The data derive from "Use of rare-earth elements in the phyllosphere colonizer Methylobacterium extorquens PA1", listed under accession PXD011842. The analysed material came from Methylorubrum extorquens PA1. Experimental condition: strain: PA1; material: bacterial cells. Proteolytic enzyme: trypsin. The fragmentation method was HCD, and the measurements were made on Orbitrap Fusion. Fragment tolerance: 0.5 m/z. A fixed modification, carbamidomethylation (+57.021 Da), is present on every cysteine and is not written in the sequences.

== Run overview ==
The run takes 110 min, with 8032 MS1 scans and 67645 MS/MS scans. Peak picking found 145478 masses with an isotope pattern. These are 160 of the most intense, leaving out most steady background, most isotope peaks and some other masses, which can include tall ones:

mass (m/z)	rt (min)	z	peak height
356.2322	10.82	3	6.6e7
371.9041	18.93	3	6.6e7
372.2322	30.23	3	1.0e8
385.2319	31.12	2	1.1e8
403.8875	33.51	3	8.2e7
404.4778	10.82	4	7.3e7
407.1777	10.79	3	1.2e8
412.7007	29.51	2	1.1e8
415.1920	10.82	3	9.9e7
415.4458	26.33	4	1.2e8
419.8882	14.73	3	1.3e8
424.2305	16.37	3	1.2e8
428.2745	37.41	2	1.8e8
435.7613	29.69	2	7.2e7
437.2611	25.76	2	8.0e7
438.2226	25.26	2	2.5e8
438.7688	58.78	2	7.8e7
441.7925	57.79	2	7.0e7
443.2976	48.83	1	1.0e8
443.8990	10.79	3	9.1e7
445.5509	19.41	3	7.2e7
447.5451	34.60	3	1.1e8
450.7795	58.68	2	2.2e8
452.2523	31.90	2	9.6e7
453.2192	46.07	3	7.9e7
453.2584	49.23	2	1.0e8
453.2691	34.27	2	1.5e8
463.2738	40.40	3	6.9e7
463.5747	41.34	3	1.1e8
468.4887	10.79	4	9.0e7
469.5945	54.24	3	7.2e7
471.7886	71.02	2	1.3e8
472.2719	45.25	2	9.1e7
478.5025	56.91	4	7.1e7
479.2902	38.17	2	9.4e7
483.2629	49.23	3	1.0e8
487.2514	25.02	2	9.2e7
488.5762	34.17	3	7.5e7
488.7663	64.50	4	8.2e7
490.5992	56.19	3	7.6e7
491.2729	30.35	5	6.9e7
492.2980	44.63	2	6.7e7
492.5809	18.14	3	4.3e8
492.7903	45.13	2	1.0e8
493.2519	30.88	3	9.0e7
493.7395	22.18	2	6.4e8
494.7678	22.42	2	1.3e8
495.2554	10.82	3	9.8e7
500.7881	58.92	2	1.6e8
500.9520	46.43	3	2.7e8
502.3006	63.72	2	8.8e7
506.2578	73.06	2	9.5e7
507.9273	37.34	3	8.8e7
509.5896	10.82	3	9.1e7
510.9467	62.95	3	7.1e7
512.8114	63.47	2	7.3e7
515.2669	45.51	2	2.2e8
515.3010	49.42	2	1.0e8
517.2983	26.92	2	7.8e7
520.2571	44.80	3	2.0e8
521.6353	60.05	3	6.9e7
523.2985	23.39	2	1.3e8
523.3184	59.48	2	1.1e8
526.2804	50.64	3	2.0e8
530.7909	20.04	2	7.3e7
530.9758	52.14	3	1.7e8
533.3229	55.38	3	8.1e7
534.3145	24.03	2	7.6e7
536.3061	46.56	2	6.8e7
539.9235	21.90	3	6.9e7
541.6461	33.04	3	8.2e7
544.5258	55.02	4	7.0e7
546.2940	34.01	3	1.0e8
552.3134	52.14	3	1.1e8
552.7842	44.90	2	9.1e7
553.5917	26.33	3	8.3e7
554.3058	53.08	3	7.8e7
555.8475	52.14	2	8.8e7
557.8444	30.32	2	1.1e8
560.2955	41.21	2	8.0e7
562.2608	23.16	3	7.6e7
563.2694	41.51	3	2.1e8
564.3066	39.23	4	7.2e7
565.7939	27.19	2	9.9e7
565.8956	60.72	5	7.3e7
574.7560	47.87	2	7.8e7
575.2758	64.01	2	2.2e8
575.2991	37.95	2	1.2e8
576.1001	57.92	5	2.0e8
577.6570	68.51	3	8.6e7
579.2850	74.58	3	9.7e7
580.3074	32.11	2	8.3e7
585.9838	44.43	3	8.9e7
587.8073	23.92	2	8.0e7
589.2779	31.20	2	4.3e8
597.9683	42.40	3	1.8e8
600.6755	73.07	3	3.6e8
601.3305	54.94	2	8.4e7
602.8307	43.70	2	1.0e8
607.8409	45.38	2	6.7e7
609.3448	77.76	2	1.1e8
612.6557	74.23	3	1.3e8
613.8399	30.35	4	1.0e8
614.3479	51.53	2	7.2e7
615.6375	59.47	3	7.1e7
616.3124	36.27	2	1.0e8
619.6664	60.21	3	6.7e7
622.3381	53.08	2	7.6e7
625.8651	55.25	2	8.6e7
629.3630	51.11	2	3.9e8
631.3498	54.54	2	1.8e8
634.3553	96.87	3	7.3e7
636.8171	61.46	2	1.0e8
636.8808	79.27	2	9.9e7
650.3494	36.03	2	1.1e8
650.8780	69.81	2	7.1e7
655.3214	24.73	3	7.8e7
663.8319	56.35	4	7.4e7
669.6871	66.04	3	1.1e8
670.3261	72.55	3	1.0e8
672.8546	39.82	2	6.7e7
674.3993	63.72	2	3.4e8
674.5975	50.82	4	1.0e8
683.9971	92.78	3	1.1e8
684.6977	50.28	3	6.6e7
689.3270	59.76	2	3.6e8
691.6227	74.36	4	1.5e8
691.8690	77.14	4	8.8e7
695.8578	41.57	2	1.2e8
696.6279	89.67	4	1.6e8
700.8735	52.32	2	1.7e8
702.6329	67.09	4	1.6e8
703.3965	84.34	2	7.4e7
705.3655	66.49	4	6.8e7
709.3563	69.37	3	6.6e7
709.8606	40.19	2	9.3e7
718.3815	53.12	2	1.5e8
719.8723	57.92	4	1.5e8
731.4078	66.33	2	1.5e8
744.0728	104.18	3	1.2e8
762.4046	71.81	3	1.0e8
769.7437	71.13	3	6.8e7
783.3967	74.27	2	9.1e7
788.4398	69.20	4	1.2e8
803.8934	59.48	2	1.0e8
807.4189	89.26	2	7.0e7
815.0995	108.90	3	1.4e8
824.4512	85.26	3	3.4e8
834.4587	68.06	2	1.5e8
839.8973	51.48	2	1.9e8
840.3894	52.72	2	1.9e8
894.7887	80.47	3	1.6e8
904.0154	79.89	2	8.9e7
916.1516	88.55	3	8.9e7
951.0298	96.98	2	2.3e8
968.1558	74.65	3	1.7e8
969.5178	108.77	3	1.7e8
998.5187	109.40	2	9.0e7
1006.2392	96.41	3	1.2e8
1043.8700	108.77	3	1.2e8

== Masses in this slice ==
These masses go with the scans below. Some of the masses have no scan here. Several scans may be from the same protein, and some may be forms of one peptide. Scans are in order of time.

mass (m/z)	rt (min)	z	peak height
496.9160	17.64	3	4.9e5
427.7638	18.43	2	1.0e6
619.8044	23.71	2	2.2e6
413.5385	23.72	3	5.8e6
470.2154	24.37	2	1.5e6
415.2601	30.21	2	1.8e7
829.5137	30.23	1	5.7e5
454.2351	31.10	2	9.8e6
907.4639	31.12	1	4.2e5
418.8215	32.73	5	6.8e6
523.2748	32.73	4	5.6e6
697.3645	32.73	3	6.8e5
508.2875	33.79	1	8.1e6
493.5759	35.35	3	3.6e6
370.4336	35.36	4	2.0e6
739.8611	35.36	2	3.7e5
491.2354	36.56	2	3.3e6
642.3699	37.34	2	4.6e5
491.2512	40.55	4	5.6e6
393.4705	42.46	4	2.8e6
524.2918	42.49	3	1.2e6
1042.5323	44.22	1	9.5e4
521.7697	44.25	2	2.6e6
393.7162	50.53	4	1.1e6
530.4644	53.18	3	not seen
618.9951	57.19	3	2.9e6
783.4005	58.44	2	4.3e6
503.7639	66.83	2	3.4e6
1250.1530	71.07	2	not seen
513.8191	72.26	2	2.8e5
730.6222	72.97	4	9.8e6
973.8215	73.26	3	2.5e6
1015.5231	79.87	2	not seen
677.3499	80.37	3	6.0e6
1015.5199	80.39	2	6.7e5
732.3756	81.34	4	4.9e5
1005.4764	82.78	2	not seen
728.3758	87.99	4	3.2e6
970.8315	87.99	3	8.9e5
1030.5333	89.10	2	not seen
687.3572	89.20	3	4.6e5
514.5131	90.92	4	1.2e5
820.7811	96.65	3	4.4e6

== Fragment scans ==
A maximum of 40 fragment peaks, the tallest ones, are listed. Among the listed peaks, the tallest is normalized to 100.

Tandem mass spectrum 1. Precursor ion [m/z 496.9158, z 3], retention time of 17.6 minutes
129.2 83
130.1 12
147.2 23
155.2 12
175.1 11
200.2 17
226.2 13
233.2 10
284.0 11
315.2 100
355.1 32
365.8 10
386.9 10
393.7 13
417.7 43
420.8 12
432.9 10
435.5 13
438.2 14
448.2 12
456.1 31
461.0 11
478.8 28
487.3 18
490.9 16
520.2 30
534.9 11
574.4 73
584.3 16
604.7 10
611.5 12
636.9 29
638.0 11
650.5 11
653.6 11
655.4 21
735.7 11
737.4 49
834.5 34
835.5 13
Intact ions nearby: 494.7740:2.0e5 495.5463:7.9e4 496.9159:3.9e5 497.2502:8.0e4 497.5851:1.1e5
Peak annotations: 147.2 y1 +K, 315.2 y3 +PA, 487.3 y5 +GD, 574.4 y6 +S, 737.4 y7 +Y, 834.5 y8 +P, 417.7 y8 2+, 200.2 b2 +AK, 655.4 b7, 129.2 y1-H2O, 835.5 y8 M+1
Proposed peptide: AKPGAETPYSGDPAK
Certainty: 99%

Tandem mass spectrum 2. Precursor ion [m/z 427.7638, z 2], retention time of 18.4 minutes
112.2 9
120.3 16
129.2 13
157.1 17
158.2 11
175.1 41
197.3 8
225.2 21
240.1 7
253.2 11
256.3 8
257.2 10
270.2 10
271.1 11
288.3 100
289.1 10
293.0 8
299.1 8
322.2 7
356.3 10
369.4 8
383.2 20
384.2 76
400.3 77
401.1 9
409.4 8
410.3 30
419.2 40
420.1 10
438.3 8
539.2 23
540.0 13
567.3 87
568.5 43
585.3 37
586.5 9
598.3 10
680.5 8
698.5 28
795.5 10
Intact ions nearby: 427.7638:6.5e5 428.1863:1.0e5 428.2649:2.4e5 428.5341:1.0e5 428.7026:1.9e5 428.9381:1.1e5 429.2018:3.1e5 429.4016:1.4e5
Peak annotations: 175.1 y1 +R, 288.3 y2 +I, 585.3 y5 +PAE, 698.5 y6 +L, 270.2 b2 +RL, 438.3 b4 +PA, 567.3 b5 +E, 157.1 y1-H2O, 400.3 y3-NH3, 253.2 b2-NH3, 129.2 a1, 410.3 a4, 419.2 precursor-H2O 2+, 401.1 y3-NH3 M+1, 568.5 b5 M+1, 586.5 y5 M+1
Proposed peptide: RLPAEIR
Certainty: 99%

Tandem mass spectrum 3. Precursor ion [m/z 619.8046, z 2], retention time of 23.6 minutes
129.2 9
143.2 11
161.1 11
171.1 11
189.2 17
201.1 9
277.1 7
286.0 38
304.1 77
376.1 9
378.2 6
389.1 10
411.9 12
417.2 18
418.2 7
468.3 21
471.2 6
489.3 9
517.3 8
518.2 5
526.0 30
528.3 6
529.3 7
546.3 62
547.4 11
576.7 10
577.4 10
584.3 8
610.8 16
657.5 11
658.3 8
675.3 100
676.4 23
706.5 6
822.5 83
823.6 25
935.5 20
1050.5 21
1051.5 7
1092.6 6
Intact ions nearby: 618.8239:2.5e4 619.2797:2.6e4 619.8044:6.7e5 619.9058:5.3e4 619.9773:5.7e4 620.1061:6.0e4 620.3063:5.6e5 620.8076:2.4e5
Peak annotations: 489.3 y4, 546.3 y5 +G, 675.3 y6 +E, 822.5 y7 +F, 411.9 y7 2+, 935.5 y8 +L, 468.3 y8 2+, 1050.5 y9 +D, 526.0 y9 2+, 576.7 y10 2+ +T, 189.2 b2 +ST, 304.1 b3 +D, 417.2 b4 +L, 1092.6 b10, 471.2 y4-H2O, 528.3 y5-H2O, 529.3 y5-NH3, 171.1 b2-H2O, 286.0 b3-H2O, 161.1 a2, 389.1 a4, 610.8 precursor-H2O 2+, 418.2 b4 M+1, 547.4 y5 M+1, 676.4 y6 M+1, 823.6 y7 M+1, 1051.5 y9 M+1
Proposed peptide: STDLFEGGREK
Certainty: 99%

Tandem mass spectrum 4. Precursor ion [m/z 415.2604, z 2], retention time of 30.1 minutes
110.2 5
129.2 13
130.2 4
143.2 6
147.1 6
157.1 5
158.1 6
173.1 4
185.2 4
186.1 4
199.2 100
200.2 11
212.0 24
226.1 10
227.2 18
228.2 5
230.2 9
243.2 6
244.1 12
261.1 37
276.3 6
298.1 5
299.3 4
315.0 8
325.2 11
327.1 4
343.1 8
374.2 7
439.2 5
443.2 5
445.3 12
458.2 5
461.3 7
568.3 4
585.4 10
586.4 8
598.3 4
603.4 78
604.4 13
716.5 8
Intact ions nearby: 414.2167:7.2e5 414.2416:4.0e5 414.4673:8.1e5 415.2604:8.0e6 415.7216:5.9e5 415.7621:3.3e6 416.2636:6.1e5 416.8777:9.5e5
Peak annotations: 147.1 y1 +K, 261.1 y2 +N, 374.2 y3 +L, 445.3 y4 +A, 603.4 y6 +GT, 716.5 y7 +I, 227.2 b2 +LI, 129.2 y1-H2O, 243.2 y2-H2O, 244.1 y2-NH3, 585.4 y6-H2O, 199.2 a2, 604.4 y6 M+1
Proposed peptide: LIGTALNK
Certainty: 99%

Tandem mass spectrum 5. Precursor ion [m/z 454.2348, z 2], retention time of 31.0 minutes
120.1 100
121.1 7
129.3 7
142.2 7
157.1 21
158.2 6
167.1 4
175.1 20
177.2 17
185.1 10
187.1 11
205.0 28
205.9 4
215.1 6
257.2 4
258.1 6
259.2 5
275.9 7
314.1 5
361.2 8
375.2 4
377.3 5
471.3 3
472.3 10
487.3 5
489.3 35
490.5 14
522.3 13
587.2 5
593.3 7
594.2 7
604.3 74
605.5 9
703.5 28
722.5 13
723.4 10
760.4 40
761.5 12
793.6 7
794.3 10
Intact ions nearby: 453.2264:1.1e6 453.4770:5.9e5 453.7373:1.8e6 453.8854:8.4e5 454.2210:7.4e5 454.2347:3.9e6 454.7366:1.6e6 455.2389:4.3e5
Peak annotations: 175.1 y1 +R, 361.2 y3 +SV, 489.3 y4 +Q, 604.3 y5 +D, 703.5 y6 +V, 760.4 y7 +G, 205.0 b2 +FG, 157.1 y1-H2O, 257.2 y2-NH3, 471.3 y4-H2O, 472.3 y4-NH3, 587.2 y5-NH3, 187.1 b2-H2O, 177.2 a2, 490.5 y4 M+1, 605.5 y5 M+1, 761.5 y7 M+1
Proposed peptide: FGVDQSVR
Certainty: 99%

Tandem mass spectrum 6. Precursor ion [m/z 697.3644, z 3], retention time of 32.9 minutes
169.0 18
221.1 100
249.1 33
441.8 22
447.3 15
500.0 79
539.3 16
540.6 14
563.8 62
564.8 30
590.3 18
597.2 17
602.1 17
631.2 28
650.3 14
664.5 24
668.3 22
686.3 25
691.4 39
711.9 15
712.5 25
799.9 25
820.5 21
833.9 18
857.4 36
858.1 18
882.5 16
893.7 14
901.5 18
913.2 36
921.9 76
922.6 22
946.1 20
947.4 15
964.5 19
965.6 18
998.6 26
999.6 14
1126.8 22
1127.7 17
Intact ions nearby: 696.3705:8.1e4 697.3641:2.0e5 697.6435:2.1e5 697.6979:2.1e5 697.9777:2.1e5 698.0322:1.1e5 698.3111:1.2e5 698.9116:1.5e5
Peak annotations: 539.3 y4, 882.5 y7 +DVE, 441.8 y7 2+, 1126.8 y9 +PF, 833.9 y16 2+, 664.5 y19 3+ +TSH, 447.3 b10 2+, 964.5 b11 +A, 563.8 b17 3+ or y9 2+, 650.3 b7-H2O or y5-H2O, 668.3 y5 or b7, 711.9 y13 2+ or b15 2+, 691.4 precursor-H2O 3+, 1127.7 y9 M+1
Proposed peptide: VTSHGSVPAGAPFDVEHVRK
Certainty: 90%

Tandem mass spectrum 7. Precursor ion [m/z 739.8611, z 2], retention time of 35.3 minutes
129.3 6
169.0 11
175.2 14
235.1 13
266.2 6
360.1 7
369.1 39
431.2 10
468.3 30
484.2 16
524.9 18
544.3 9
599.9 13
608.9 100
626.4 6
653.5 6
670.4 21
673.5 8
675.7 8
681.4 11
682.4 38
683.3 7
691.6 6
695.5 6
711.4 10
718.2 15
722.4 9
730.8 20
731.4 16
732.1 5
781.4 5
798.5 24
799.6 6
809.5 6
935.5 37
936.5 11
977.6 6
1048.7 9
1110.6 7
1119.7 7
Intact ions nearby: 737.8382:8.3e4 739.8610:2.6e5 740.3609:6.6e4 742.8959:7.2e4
Peak annotations: 175.2 y1 +R, 369.1 y3 +GH, 484.2 y4 +N(+0.98), 670.4 y6 +SV, 798.5 y7 +Q, 935.5 y8 +H, 468.3 y8 2+, 1048.7 y9 +L, 524.9 y9 2+, 1119.7 y10 +A, 608.9 y11 2+ +P, 682.4 y12 2+ +F, 360.1 b3 +DFP, 431.2 b4 +A, 544.3 b5 +L, 681.4 b6 +H, 809.5 b7 +Q, 1110.6 b10 +SVN(+0.98), 599.9 y11-H2O 2+, 673.5 y12-H2O 2+, 977.6 b9-H2O, 235.1 a2, 730.8 precursor-H2O 2+, 799.6 y7 M+1, 936.5 y8 M+1
Proposed peptide: DFPALHQSVN(+0.98)GHR
Certainty: 99%

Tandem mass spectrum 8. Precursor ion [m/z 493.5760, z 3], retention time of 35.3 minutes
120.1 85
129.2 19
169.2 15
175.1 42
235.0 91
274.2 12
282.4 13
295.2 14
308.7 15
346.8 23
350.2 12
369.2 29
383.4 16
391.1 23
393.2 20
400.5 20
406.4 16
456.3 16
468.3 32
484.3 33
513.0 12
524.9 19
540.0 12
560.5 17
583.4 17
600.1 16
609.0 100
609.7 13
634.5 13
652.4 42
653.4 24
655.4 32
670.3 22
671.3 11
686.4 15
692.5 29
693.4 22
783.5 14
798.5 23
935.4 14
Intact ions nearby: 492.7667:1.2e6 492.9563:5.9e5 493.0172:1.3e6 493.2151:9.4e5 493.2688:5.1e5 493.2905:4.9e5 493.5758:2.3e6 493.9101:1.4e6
The same neutral mass as scan 7, at another charge and at about the same time. The peaks in common include that scan's y3, y4, y6, y7, y8, y8 2+, y9 2+ and y11 2+.
Peak annotations: 175.1 y1 +R, 369.2 y3 +GH, 484.3 y4 +N(+0.98), 583.4 y5 +V, 670.3 y6 +S, 798.5 y7 +Q, 935.4 y8 +H, 468.3 y8 2+, 524.9 y9 2+ +L, 350.2 y9 3+, 560.5 y10 2+ +A, 609.0 y11 2+ +P, 406.4 y11 3+, 295.2 y2-NH3, 235.0 a2, 120.1 immonium F, 671.3 y6 M+1
Proposed peptide: DFPALHQSVN(+0.98)GHR
Certainty: 99%

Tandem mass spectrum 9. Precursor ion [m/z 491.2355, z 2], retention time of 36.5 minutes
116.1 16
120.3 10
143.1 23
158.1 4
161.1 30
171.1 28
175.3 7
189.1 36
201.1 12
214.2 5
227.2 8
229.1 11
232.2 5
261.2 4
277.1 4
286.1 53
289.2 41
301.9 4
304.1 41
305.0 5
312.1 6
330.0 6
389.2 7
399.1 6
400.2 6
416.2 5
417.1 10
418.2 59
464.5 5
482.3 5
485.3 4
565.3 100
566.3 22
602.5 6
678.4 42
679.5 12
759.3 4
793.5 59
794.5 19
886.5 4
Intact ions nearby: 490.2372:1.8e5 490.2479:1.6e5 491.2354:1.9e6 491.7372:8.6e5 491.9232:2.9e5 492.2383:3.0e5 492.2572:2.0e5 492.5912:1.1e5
Compared with scan 3, this peptide measures about 257.14 Da lighter. Shared peaks include that scan's b2, b3 and b4. Moved by the same mass: scan 3's y4 to 232.2 (y2 here), y5 to 289.2 (y3 here), y6 to 418.2 (y4 here), y7 to 565.3 (y5 here), y8 to 678.4 (y6 here).
Peak annotations: 175.3 y1 +R, 232.2 y2 +G, 289.2 y3 +G, 418.2 y4 +E, 565.3 y5 +F, 678.4 y6 +L, 793.5 y7 +D, 189.1 b2 +ST, 304.1 b3 +D, 417.1 b4 +L, 158.1 y1-NH3, 214.2 y2-H2O, 171.1 b2-H2O, 286.1 b3-H2O, 399.1 b4-H2O, 161.1 a2, 389.2 a4, 482.3 precursor-H2O 2+, 120.3 immonium F, 566.3 y5 M+1, 679.5 y6 M+1, 794.5 y7 M+1
Proposed peptide: STDLFEGGR
Certainty: 99%

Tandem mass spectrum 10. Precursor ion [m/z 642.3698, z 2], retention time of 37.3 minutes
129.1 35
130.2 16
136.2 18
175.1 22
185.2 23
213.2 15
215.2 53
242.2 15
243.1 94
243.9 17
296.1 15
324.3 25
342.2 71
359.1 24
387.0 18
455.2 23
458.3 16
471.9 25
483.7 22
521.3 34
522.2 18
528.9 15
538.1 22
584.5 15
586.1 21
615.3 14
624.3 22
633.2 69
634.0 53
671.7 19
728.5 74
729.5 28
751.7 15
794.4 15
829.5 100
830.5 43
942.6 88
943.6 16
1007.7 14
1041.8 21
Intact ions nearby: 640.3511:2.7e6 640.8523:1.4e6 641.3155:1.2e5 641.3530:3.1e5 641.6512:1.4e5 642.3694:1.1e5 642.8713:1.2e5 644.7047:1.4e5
Peak annotations: 359.1 y3 +PDK, 728.5 y7, 829.5 y8 +T, 942.6 y9 +L, 471.9 y9 2+, 1041.8 y10 +V, 521.3 y10 2+, 243.1 b2 +EL, 342.2 b3 +V, 455.2 b4 +L, 129.1 y1-H2O, 324.3 b3-H2O, 215.2 a2, 633.2 precursor-H2O 2+, 729.5 y7 M+1, 830.5 y8 M+1, 943.6 y9 M+1
Proposed peptide: ELVLTGGVRPDK
Certainty: 99%

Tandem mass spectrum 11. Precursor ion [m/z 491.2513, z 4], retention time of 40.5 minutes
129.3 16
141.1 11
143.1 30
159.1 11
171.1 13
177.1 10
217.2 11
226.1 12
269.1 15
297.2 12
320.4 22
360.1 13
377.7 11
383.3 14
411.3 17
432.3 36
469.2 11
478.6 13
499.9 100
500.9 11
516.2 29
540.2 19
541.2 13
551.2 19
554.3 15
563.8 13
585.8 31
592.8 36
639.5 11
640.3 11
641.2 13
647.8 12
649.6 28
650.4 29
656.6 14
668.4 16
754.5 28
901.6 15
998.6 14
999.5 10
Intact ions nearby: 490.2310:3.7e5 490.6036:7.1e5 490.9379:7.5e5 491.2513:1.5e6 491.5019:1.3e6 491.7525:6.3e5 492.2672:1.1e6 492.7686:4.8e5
Relative to scan 6, the neutral mass is about 128.10 Da lighter. Moved by the same mass, divided by the ion's charge: scan 6's b10 2+ to 383.3 (b8 2+ here), y4 to 411.3 (y3 here), y7 to 754.5 (y6 here), y9 to 998.6 (y8 here).
Peak annotations: 411.3 y3 +HVR, 639.5 y5 +VE, 320.4 y5 2+, 754.5 y6 +D, 901.6 y7 +F, 998.6 y8 +P, 499.9 y8 2+, 647.8 y12 2+, 432.3 y12 3+, 668.4 b7, 383.3 b8 2+ +P, 650.4 b7-H2O, 563.8 y10 2+ or b17 3+, 999.5 y8 M+1
Proposed peptide: VTSHGSVPAGAPFDVEHVR
Certainty: 99%

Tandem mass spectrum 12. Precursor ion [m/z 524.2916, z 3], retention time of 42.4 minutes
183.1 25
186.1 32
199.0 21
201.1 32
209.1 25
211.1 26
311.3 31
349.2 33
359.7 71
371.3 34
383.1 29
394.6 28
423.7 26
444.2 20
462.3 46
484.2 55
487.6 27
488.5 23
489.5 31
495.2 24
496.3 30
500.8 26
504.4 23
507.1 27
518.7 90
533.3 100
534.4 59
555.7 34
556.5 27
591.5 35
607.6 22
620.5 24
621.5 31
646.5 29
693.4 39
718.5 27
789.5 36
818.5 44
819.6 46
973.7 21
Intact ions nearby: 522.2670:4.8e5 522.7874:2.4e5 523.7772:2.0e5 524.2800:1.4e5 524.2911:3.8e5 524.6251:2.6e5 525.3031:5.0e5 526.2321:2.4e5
Peak annotations: 371.3 y3 +VPR, 484.2 y4 +L, 621.5 y5 +H, 311.3 y5 2+, 718.5 y6 +P, 789.5 y7 +A, 973.7 y9 +AL, 487.6 y9 2+, 555.7 y10 2+ +H, 591.5 y11 2+ +A, 693.4 y13 2+ +GF, 500.8 y14 3+ +N, 186.1 b2 +AN, 444.2 b5-NH3, 518.7 precursor-H2O 3+
Proposed peptide: ANGFAHALAPHLVPR
Certainty: 99%

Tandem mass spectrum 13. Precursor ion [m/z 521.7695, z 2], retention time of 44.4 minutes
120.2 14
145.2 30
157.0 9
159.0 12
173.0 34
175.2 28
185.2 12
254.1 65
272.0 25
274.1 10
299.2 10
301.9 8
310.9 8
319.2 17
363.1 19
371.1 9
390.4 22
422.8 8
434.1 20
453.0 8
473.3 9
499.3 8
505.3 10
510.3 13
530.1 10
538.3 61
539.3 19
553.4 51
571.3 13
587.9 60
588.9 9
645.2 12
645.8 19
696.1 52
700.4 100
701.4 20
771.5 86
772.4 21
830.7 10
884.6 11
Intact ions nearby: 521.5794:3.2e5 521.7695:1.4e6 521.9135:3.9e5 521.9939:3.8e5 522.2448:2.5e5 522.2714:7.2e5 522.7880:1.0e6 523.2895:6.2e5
Peak annotations: 175.2 y1 +R, 390.4 y3 +NT, 553.4 y4 +Y, 700.4 y5 +F, 771.5 y6 +A, 884.6 y7 +L, 159.0 b2 +AS, 254.1 b3-H2O, 120.2 immonium F, 701.4 y5 M+1, 772.4 y6 M+1
Proposed peptide: ASLAFYNTR
Certainty: 99%

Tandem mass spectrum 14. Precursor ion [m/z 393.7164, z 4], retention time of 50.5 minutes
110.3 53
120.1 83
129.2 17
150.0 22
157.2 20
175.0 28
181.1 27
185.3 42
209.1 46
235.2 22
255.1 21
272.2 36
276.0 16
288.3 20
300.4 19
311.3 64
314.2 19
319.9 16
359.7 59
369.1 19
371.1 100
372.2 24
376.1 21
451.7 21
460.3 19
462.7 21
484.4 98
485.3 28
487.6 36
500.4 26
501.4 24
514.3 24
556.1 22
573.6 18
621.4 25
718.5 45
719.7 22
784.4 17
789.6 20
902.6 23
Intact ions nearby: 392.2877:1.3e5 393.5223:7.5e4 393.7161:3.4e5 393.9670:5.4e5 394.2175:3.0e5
Relative to scan 12, this peptide measures about 0.98 Da heavier. The peaks in common include that scan's y4, y5, y5 2+, y6, y9 2+ and y10 2+.
Peak annotations: 175.0 y1 +R, 272.2 y2 +P, 484.4 y4 +LV, 621.4 y5 +H, 311.3 y5 2+, 718.5 y6 +P, 359.7 y6 2+, 902.6 y8 +LA, 451.7 y8 2+, 487.6 y9 2+ +A, 556.1 y10 2+ +H, 462.7 y13 3+ +GFA, 300.4 b6 2+, 157.2 y1-H2O, 255.1 y2-NH3, 371.1 y3 or y10 3+, 120.1 immonium F, 485.3 y4 M+1, 719.7 y6 M+1
Proposed peptide: AN(+0.98)GFAHALAPHLVPR
Certainty: 90%

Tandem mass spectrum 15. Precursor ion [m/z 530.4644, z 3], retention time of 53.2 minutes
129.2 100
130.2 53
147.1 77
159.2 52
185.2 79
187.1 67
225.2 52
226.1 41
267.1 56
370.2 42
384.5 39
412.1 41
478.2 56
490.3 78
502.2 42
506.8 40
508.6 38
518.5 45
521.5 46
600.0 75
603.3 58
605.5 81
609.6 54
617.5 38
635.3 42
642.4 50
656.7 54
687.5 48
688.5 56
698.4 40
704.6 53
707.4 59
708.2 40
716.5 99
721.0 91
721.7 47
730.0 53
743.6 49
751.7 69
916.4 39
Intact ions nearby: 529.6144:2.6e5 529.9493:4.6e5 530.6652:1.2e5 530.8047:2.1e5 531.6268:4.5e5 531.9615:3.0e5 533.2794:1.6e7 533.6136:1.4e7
Peak annotations: -
Proposed peptide: unassigned

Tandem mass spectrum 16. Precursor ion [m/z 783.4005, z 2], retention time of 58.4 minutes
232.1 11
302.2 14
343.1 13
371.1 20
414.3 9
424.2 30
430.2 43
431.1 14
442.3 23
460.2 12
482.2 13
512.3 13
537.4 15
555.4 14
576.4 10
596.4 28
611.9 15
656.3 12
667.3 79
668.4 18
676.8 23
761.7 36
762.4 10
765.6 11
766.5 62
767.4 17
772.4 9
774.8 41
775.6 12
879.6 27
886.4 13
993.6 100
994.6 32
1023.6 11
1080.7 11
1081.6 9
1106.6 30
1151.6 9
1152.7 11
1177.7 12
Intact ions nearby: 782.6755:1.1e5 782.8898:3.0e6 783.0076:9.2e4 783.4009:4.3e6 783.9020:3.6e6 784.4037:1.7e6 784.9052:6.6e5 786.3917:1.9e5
Peak annotations: 482.2 y4, 596.4 y5 +N, 667.3 y6 +A, 766.5 y7 +V, 879.6 y8 +L, 993.6 y9 +N, 1106.6 y10 +I, 1177.7 y11 +A, 460.2 b5, 442.3 b5-H2O, 555.4 b6-H2O, 232.1 a3 or y2, 774.8 precursor-H2O 2+, 668.4 y6 M+1, 767.4 y7 M+1, 994.6 y9 M+1
Proposed peptide: GTTEAINLVANSYGR
Certainty: 99%

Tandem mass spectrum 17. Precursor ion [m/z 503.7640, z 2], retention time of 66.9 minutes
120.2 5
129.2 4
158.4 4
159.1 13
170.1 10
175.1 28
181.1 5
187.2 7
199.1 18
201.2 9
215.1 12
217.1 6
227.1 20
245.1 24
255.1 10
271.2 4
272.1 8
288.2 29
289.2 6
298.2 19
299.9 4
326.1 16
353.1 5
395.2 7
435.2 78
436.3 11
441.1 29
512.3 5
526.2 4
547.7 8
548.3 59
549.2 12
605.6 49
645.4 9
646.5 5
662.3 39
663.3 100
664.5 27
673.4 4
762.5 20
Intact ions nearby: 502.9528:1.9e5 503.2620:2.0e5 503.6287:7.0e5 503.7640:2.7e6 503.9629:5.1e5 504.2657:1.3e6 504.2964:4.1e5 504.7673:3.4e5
Peak annotations: 175.1 y1 +R, 288.2 y2 +L, 435.2 y3 +F, 548.3 y4 +L, 663.3 y5 +D, 762.5 y6 +V, 245.1 b2 +ED, 271.2 y2-NH3, 645.4 y5-H2O, 227.1 b2-H2O, 326.1 b3-H2O, 441.1 b4-H2O, 217.1 a2, 120.2 immonium F, 436.3 y3 M+1, 549.2 y4 M+1, 664.5 y5 M+1
Proposed peptide: EDVDLFLR
Certainty: 99%

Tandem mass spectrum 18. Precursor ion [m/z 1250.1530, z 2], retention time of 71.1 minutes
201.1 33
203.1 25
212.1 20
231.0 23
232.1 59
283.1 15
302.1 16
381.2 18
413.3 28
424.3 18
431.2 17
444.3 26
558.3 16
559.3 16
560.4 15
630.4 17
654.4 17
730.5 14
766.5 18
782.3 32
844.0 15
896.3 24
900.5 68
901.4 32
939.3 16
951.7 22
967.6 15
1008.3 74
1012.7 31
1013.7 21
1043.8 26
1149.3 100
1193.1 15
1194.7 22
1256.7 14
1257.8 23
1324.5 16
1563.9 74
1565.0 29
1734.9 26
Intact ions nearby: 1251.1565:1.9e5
Peak annotations: 232.1 y2 +GR, 444.3 y4 +LV, 559.3 y5 +D, 630.4 y6 +A, 951.7 y9 +LAH, 1194.7 y12 +AGD, 1563.9 y16, 782.3 y16 2+, 1008.3 y21 2+, 1043.8 y22 2+ +A, 1149.3 y24 2+ +PN, 203.1 b2 +TT, 766.5 b8, 1565.0 y16 M+1
Proposed peptide: TTPNAPALGLPTGNAGDLAHADLVGR
Certainty: 90%

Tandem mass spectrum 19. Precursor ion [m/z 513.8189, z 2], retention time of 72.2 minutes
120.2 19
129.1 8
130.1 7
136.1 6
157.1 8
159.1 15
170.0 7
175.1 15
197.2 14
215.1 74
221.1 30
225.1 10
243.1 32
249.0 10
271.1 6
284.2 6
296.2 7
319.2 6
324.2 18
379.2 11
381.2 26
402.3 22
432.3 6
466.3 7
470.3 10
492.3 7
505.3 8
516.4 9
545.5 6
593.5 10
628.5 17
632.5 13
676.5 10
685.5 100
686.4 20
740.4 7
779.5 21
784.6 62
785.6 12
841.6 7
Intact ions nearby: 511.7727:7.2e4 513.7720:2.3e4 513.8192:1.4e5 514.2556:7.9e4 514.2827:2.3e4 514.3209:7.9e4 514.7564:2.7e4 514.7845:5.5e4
Peak annotations: 175.1 y1 +R, 402.3 y3 +NL, 628.5 y5 +LL, 685.5 y6 +G, 784.6 y7 +V, 243.1 b2 +EI, 157.1 y1-H2O, 271.1 y2-NH3, 225.1 b2-H2O, 324.2 b3-H2O, 381.2 b4-H2O, 215.1 a2, 686.4 y6 M+1, 785.6 y7 M+1
Proposed peptide: EIVGLLNLR
Certainty: 99%

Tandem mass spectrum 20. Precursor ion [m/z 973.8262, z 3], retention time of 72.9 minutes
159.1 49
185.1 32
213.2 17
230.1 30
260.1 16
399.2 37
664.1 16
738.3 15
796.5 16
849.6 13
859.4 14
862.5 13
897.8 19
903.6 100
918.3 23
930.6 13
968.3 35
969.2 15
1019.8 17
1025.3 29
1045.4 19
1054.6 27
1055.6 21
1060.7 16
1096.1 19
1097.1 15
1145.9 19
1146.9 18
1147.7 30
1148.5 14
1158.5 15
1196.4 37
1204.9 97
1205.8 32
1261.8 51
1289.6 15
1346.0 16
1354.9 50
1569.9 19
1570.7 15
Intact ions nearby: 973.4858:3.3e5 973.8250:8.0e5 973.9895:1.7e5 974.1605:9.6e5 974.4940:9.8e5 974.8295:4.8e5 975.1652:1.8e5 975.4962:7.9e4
Peak annotations: 859.4 y7, 1045.4 y9 +DA, 1158.5 y10 +I, 1569.9 y14, 849.6 y15 2+ +K, 918.3 y16 2+ +H, 1054.6 y19 2+ +ATT, 1204.9 y22 2+ +DNA, 903.6 y24 3+ +WL, 213.2 b2 +LV, 399.2 b3 +W, 664.1 b18 3+, 185.1 a2, 159.1 immonium W
Proposed peptide: LVWLDNAATTHKPQSVIDATSEFYGR
Certainty: 99%

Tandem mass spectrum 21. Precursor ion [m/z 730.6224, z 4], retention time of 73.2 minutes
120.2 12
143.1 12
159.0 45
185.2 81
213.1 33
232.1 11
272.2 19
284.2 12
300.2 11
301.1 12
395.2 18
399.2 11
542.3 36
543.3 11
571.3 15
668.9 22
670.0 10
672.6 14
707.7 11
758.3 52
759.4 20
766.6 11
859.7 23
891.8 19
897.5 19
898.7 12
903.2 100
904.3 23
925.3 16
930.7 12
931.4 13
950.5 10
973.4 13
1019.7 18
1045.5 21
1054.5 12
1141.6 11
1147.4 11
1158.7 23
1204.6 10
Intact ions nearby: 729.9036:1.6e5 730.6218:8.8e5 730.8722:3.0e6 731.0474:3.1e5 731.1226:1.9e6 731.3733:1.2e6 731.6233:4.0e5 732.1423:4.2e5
The same neutral mass as scan 20, in a different charge state and at about the same time. The peaks in common include that scan's b2, b3, y9, y10, y19 2+ and y24 3+.
Peak annotations: 232.1 y2 +GR, 395.2 y3 +Y, 542.3 y4 +F, 758.3 y6 +SE, 1045.5 y9 +DAT, 1158.7 y10 +I, 1054.5 y19 2+, 1147.4 y21 2+ +NA, 903.2 y24 3+ +WLD, 213.1 b2 +LV, 399.2 b3 +W, 1141.6 y10-NH3, 185.2 a2, 1204.6 y22 2+ or b11-H2O, 120.2 immonium F, 159.0 immonium W, 543.3 y4 M+1, 759.4 y6 M+1
Proposed peptide: LVWLDNAATTHKPQSVIDATSEFYGR
Certainty: 99%

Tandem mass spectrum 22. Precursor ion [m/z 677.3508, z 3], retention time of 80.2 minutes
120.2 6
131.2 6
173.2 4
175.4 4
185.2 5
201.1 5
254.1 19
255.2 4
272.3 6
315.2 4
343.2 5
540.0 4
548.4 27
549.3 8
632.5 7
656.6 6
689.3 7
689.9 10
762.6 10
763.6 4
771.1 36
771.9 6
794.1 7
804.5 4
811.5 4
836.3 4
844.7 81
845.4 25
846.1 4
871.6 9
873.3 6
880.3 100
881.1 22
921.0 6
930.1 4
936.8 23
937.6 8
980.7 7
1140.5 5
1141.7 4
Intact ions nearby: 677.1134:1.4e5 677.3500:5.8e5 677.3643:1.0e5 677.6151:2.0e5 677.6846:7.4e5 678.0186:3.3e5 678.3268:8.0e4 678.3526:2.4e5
Against scan 17, the neutral mass is about 1023.52 Da heavier. Shared peaks include scan 17's y1, y4 and y6.
Peak annotations: 175.4 y1 +R, 548.4 y4 +LFL, 762.6 y6 +VD, 632.5 y10 2+, 689.3 y11 2+ +N, 771.1 y12 2+ +Y, 844.7 y13 2+ +F, 880.3 y14 2+ +A, 936.8 y15 2+ +L, 272.3 b3 +ASL, 343.2 b4 +A, 254.1 b3-H2O, 131.2 a2, 120.2 immonium F, 549.3 y4 M+1, 763.6 y6 M+1
Proposed peptide: ASLAFYNTREDVDLFLR
Certainty: 99%

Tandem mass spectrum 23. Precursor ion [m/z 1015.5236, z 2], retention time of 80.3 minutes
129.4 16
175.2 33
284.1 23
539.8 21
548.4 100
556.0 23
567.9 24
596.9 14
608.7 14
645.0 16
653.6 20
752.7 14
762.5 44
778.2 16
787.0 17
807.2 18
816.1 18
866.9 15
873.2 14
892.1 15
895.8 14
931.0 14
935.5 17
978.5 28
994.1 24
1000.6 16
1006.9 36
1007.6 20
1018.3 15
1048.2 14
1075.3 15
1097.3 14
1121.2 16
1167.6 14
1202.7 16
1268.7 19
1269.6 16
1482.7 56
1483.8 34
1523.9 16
The same neutral mass as scan 22, in a different charge state and at about the same time. Recurring here: scan 22's y1, y4 and y6.
Peak annotations: 175.2 y1 +R, 548.4 y4 +LFL, 762.5 y6 +VD, 653.6 b6, 1268.7 b11, 1482.7 b13 +VD, 1523.9 y12-NH3, 1007.6 b9-NH3, 1006.9 precursor-H2O 2+, 1269.6 b11 M+1, 1483.8 b13 M+1
Proposed peptide: ASLAFYNTREDVDLFLR
Certainty: 90%

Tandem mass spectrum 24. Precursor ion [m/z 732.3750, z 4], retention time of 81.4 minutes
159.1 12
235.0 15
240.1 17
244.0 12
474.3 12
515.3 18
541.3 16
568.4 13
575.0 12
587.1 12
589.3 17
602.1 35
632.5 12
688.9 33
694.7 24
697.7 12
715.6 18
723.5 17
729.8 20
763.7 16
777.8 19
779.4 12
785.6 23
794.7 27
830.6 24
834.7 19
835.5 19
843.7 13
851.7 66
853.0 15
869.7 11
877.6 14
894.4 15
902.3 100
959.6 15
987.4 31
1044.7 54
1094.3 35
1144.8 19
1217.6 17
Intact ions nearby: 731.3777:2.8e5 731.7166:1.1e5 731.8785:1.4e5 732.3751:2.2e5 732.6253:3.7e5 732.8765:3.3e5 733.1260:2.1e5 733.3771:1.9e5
Peak annotations: 515.3 y5, 715.6 y7 +SL, 830.6 y8 +D, 1217.6 y11 +HHL, 694.7 y13 2+ +VA, 794.7 y15 2+ +EA, 851.7 y16 2+ +N, 568.4 y16 3+, 902.3 y17 2+ +T, 602.1 y17 3+, 987.4 y19 2+ +GL, 1044.7 y20 2+ +D, 1094.3 y21 2+ +V, 1144.8 y22 2+ +T, 763.7 y22 3+, 159.1 b2 +AS, 785.6 y15-H2O 2+, 240.1 b3-H2O, 474.3 b5-H2O, 729.8 y14 2+ or y21 3+
Proposed peptide: ASVM(+15.99)SFTVDGLTNEAVAHHLDSLGIAVR
Certainty: 99%

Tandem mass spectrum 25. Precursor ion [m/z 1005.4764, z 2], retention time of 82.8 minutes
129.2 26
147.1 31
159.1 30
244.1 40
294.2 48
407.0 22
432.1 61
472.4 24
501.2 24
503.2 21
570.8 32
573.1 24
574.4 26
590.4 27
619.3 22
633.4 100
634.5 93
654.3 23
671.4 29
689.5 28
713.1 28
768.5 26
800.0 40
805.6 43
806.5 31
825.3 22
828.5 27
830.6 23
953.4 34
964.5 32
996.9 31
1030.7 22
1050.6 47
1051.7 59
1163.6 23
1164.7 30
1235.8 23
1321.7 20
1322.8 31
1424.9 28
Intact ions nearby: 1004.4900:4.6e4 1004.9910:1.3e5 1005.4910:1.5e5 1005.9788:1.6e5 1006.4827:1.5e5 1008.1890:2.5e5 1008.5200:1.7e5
Peak annotations: 147.1 y1 +K, 294.2 y2 +F, 633.4 y5 +PEL, 805.6 y7 +GD, 1050.6 y10 +SSA, 1163.6 y11 +L, 1321.7 y13 +SA, 432.1 b4, 689.5 b6 +WA, 129.2 y1-H2O, 671.4 b6-H2O, 830.6 b8-NH3, 1030.7 b10-NH3, 590.4 a5, 996.9 precursor-H2O 2+, 159.1 immonium W
Proposed peptide: TSNEWASALSSAGDPELFK
Certainty: 99%

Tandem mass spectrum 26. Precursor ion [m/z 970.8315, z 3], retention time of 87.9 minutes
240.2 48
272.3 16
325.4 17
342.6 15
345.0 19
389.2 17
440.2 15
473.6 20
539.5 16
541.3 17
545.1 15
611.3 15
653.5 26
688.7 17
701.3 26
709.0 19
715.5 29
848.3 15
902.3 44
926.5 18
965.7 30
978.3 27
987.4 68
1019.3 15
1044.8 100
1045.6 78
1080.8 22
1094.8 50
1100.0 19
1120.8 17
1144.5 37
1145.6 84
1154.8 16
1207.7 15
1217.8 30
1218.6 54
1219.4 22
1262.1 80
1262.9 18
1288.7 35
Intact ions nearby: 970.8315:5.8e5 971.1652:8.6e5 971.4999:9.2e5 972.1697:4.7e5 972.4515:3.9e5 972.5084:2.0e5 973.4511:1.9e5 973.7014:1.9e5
Against scan 24, this peptide measures about 16.00 Da lighter. Shared peaks include that scan's y7, y11, y17 2+, y19 2+, y20 2+ and y22 2+.
Peak annotations: 715.5 y7, 1080.8 y10 +HLD, 1217.8 y11 +H, 1288.7 y12 +A, 902.3 y17 2+, 987.4 y19 2+ +GL, 1044.8 y20 2+ +D, 1144.5 y22 2+ +TV, 1218.6 y23 2+ +F, 1262.1 y24 2+ +S, 389.2 b4, 440.2 y4-H2O, 926.5 y9-NH3, 978.3 y19-H2O 2+, 240.2 b3-H2O
Proposed peptide: ASVMSFTVDGLTNEAVAHHLDSLGIAVR
Certainty: 90%

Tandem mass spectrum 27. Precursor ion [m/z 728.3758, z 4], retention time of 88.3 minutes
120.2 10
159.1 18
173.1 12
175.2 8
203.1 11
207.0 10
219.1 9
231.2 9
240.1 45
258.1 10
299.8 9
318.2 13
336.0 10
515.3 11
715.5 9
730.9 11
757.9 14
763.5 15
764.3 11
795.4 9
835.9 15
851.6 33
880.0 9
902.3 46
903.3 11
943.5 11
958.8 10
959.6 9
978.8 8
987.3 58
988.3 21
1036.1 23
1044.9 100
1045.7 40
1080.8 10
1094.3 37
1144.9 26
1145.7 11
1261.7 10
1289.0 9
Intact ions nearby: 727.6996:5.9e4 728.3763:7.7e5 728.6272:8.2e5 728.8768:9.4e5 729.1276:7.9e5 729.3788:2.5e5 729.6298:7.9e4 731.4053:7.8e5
The same neutral mass as scan 26, at another charge and at about the same time. Shared peaks include scan 26's y7, y10, y17 2+, y19 2+, y20 2+, y22 2+ and y24 2+.
Peak annotations: 175.2 y1 +R, 173.1 y3 2+ +AV, 515.3 y5 +GI, 715.5 y7 +SL, 943.5 y9 +LD, 1080.8 y10 +H, 851.6 y16 2+, 902.3 y17 2+ +T, 958.8 y18 2+ +L, 987.3 y19 2+ +G, 1044.9 y20 2+ +D, 1094.3 y21 2+ +V, 1144.9 y22 2+ +T, 763.5 y22 3+, 1261.7 y24 2+ +SF, 159.1 b2 +AS, 258.1 b3 +V, 880.0 b26 3+, 240.1 b3-H2O, 795.4 a8
Proposed peptide: ASVMSFTVDGLTNEAVAHHLDSLGIAVR
Certainty: 99%

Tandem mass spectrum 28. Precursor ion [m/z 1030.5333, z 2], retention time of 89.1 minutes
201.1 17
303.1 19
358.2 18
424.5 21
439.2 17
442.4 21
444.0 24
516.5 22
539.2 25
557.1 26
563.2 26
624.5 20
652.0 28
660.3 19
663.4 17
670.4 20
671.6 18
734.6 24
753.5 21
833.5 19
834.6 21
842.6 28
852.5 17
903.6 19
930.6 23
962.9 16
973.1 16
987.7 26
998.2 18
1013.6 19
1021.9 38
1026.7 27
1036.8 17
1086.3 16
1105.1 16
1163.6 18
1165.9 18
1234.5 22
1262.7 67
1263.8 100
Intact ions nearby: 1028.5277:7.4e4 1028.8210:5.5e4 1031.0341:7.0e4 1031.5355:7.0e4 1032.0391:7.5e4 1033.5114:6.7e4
Peak annotations: 303.1 y3 +AGR, 516.5 y6 +AAA, 663.4 y7 +F, 734.6 y8 +A, 833.5 y9 +V, 1165.9 y12 +FGQ, 1262.7 y13 +P, 358.2 b3 +LDE, 557.1 b6 +AGA, 670.4 b7 +L, 539.2 b6-H2O, 201.1 a2, 1021.9 precursor-H2O 2+
Proposed peptide: LDEAGALQPFGQVAFAAAAGR
Certainty: 99%

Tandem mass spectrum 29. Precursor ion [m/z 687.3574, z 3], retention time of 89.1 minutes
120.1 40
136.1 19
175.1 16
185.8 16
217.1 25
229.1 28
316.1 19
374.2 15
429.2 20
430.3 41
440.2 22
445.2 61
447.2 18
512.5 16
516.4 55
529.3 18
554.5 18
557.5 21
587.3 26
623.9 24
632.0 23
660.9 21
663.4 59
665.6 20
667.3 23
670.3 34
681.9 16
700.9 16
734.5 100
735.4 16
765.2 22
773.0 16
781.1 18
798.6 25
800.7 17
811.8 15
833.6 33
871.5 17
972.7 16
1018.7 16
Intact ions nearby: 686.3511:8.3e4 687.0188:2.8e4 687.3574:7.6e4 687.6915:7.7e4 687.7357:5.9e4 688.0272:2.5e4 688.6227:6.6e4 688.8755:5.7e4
The same neutral mass as scan 28, at another charge and at about the same time. Recurring here: scan 28's b6, b7, y6, y7, y8 and y9.
Peak annotations: 175.1 y1 +R, 374.2 y4 +AAG, 445.2 y5 +A, 516.4 y6 +A, 663.4 y7 +F, 734.5 y8 +A, 833.6 y9 +V, 1018.7 y11 +GQ, 632.0 y13 2+ +PF, 229.1 b2 +LD, 429.2 b4 +EA, 557.5 b6 +GA, 670.3 b7 +L, 798.6 b8 +Q, 773.0 b15 2+, 529.3 a6, 120.1 immonium F, 735.4 y8 M+1
Proposed peptide: LDEAGALQPFGQVAFAAAAGR
Certainty: 99%

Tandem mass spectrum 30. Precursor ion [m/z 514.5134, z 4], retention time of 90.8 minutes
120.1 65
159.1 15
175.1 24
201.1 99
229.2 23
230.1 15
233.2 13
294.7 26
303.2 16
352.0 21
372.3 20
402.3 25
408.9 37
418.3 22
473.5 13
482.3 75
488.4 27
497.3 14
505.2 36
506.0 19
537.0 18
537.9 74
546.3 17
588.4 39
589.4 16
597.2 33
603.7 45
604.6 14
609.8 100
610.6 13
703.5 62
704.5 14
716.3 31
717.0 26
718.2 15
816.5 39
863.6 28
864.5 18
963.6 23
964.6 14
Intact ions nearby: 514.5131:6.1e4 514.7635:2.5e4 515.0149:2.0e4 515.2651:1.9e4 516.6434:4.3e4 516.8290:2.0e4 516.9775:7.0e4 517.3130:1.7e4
Peak annotations: 175.1 y1 +R, 303.2 y2 +K, 402.3 y3 +V, 588.4 y4 +W, 703.5 y5 +D, 816.5 y6 +L, 408.9 y6 2+, 963.6 y7 +F, 546.3 y8 2+ +Q, 597.2 y9 2+ +T, 609.8 y14 3+, 229.2 b2 +DL, 716.3 b6, 863.6 b7 +F, 201.1 a2, 482.3 y7 2+ or b8 2+, 120.1 immonium F, 159.1 immonium W, 589.4 y4 M+1, 704.5 y5 M+1, 864.5 b7 M+1, 964.6 y7 M+1
Proposed peptide: DLSRDEFTQFLDWVKR
Certainty: 99%

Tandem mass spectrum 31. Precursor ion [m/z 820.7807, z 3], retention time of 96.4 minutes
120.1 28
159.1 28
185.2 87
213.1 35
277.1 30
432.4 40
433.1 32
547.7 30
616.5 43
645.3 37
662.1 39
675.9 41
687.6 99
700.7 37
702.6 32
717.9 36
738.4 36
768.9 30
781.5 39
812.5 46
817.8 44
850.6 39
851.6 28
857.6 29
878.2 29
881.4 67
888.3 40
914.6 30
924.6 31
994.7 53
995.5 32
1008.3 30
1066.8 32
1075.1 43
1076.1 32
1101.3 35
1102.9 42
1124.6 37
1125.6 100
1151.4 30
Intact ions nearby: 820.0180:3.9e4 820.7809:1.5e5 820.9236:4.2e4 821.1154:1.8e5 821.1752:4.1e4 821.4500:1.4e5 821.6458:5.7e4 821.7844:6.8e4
Peak annotations: 432.4 y4, 616.5 y6 +AL, 687.6 y7 +A, 850.6 y8 +Y, 717.9 y19 3+, 1124.6 y20 2+ +P, 213.1 b2 +VI, 547.7 b10 2+, 185.2 a2, 120.1 immonium F
Proposed peptide: VIPVNDRGEIIFEQYAALLSGR
Certainty: 90%

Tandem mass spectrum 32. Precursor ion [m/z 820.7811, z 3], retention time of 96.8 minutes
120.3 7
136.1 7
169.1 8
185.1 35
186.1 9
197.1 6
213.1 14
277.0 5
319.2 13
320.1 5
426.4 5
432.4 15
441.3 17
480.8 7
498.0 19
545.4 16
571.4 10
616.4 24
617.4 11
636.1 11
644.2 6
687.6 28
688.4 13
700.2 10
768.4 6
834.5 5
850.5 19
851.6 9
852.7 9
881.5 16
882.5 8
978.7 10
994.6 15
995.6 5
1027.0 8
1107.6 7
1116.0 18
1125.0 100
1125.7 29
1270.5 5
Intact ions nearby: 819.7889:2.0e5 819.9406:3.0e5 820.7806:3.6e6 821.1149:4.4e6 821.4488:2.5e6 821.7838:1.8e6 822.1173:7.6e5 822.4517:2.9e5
The same precursor as scan 31 and at about the same time. Shared peaks include scan 31's b2, y4, y6, y7, y8 and y20 2+.
Peak annotations: 319.2 y3 +SGR, 432.4 y4 +L, 545.4 y5 +L, 616.4 y6 +A, 687.6 y7 +A, 850.5 y8 +Y, 978.7 y9 +Q, 1107.6 y10 +E, 1027.0 y18 2+, 1125.0 y20 2+ +PV, 213.1 b2 +VI, 185.1 a2, 1116.0 y20-H2O 2+ or y20-NH3 2+, 120.3 immonium F, 136.1 immonium Y, 617.4 y6 M+1, 688.4 y7 M+1
Proposed peptide: VIPVNDRGEIIFEQYAALLSGR
Certainty: 99%

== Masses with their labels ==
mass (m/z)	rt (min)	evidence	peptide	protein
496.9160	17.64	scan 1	AKPGAETPYSGDPAK	Multicopper oxidase (A0A2N9ARV6)
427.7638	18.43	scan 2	RLPAEIR	Multicopper oxidase (A0A2N9ARV6)
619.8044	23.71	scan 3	STDLFEGGREK	cysteine desulfurase (A0AAX3WM19)
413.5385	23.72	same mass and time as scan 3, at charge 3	STDLFEGGREK	cysteine desulfurase (A0AAX3WM19)
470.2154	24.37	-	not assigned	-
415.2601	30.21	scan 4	LIGTALNK	cysteine desulfurase (A0AAX3WM19)
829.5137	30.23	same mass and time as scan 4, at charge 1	LIGTALNK	cysteine desulfurase (A0AAX3WM19)
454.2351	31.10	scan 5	FGVDQSVR	cysteine desulfurase (A0AAX3WM19)
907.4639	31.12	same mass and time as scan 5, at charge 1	FGVDQSVR	cysteine desulfurase (A0AAX3WM19)
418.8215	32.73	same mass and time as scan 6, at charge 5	VTSHGSVPAGAPFDVEHVRK	cysteine desulfurase (A0AAX3WM19)
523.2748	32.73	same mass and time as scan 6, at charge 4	VTSHGSVPAGAPFDVEHVRK	cysteine desulfurase (A0AAX3WM19)
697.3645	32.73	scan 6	VTSHGSVPAGAPFDVEHVRK	cysteine desulfurase (A0AAX3WM19)
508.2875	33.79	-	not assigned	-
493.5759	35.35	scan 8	DFPALHQSVN(+0.98)GHR	cysteine desulfurase (A0AAX3WM19)
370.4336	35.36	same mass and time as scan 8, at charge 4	DFPALHQSVN(+0.98)GHR	cysteine desulfurase (A0AAX3WM19)
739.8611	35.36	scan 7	DFPALHQSVN(+0.98)GHR	cysteine desulfurase (A0AAX3WM19)
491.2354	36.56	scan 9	STDLFEGGR	cysteine desulfurase (A0AAX3WM19)
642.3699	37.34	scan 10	ELVLTGGVRPDK	Multicopper oxidase (A0A2N9ARV6)
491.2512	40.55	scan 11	VTSHGSVPAGAPFDVEHVR	cysteine desulfurase (A0AAX3WM19)
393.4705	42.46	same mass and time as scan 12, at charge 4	ANGFAHALAPHLVPR	cysteine desulfurase (A0AAX3WM19)
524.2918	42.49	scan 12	ANGFAHALAPHLVPR	cysteine desulfurase (A0AAX3WM19)
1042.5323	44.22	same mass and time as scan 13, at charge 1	ASLAFYNTR	cysteine desulfurase (A0AAX3WM19)
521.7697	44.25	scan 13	ASLAFYNTR	cysteine desulfurase (A0AAX3WM19)
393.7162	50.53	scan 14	AN(+0.98)GFAHALAPHLVPR	cysteine desulfurase (A0AAX3WM19)
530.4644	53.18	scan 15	not assigned	-
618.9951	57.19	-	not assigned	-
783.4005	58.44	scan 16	GTTEAINLVANSYGR	cysteine desulfurase (A0AAX3WM19)
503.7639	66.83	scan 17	EDVDLFLR	cysteine desulfurase (A0AAX3WM19)
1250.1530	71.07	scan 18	TTPNAPALGLPTGNAGDLAHADLVGR	cysteine desulfurase (A0AAX3WM19)
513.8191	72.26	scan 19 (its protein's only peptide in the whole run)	EIVGLLNLR	cheW (rests on one peptide)
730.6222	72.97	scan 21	LVWLDNAATTHKPQSVIDATSEFYGR	cysteine desulfurase (A0AAX3WM19)
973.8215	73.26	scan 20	LVWLDNAATTHKPQSVIDATSEFYGR	cysteine desulfurase (A0AAX3WM19)
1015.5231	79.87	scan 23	ASLAFYNTREDVDLFLR	cysteine desulfurase (A0AAX3WM19)
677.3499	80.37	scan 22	ASLAFYNTREDVDLFLR	cysteine desulfurase (A0AAX3WM19)
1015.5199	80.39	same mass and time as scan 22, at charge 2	ASLAFYNTREDVDLFLR	cysteine desulfurase (A0AAX3WM19)
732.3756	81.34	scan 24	ASVM(+15.99)SFTVDGLTNEAVAHHLDSLGIAVR	cysteine desulfurase (A0AAX3WM19)
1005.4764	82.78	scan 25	TSNEWASALSSAGDPELFK	A alpha-helical domain with a conserved ER moti (A0A1S1P4Z6)
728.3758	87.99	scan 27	ASVMSFTVDGLTNEAVAHHLDSLGIAVR	cysteine desulfurase (A0AAX3WM19)
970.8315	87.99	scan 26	ASVMSFTVDGLTNEAVAHHLDSLGIAVR	cysteine desulfurase (A0AAX3WM19)
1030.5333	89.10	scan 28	LDEAGALQPFGQVAFAAAAGR	Multicopper oxidase (A0A2N9ARV6)
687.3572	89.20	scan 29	LDEAGALQPFGQVAFAAAAGR	Multicopper oxidase (A0A2N9ARV6)
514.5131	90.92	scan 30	DLSRDEFTQFLDWVKR	A alpha-helical domain with a conserved ER moti (A0A1S1P4Z6)
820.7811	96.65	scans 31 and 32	VIPVNDRGEIIFEQYAALLSGR	cysteine desulfurase (A0AAX3WM19)

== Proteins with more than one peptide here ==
- Scans 1, 2, 10, 28 and 29: 4 peptides of Multicopper oxidase (TK0001_3447, A0A2N9ARV6, Methylorubrum extorquens). These scans cover residues 188-208, 334-340 and 348-374 of its 479 residues.
- Scans 3, 4, 5, 6, 7, 8, 9, 11, 12, 13, 14, 16, 17, 18, 20, 21, 22, 23, 24, 26, 27, 31 and 32: 16 peptides of cysteine desulfurase (KEC54_06695, A0AAX3WM19, Methylorubrum extorquens). These scans cover residues 2-27, 180-194, 261-319, 335-345, 363-377, 413-434, 594-629 and 642-666 of its 674 residues.
- Scans 25 and 30: 2 peptides of A alpha-helical domain with a conserved ER moti (BK022_10330, A0A1S1P4Z6, Methylorubrum extorquens). These scans cover residues 43-61 and 126-141 of its 314 residues.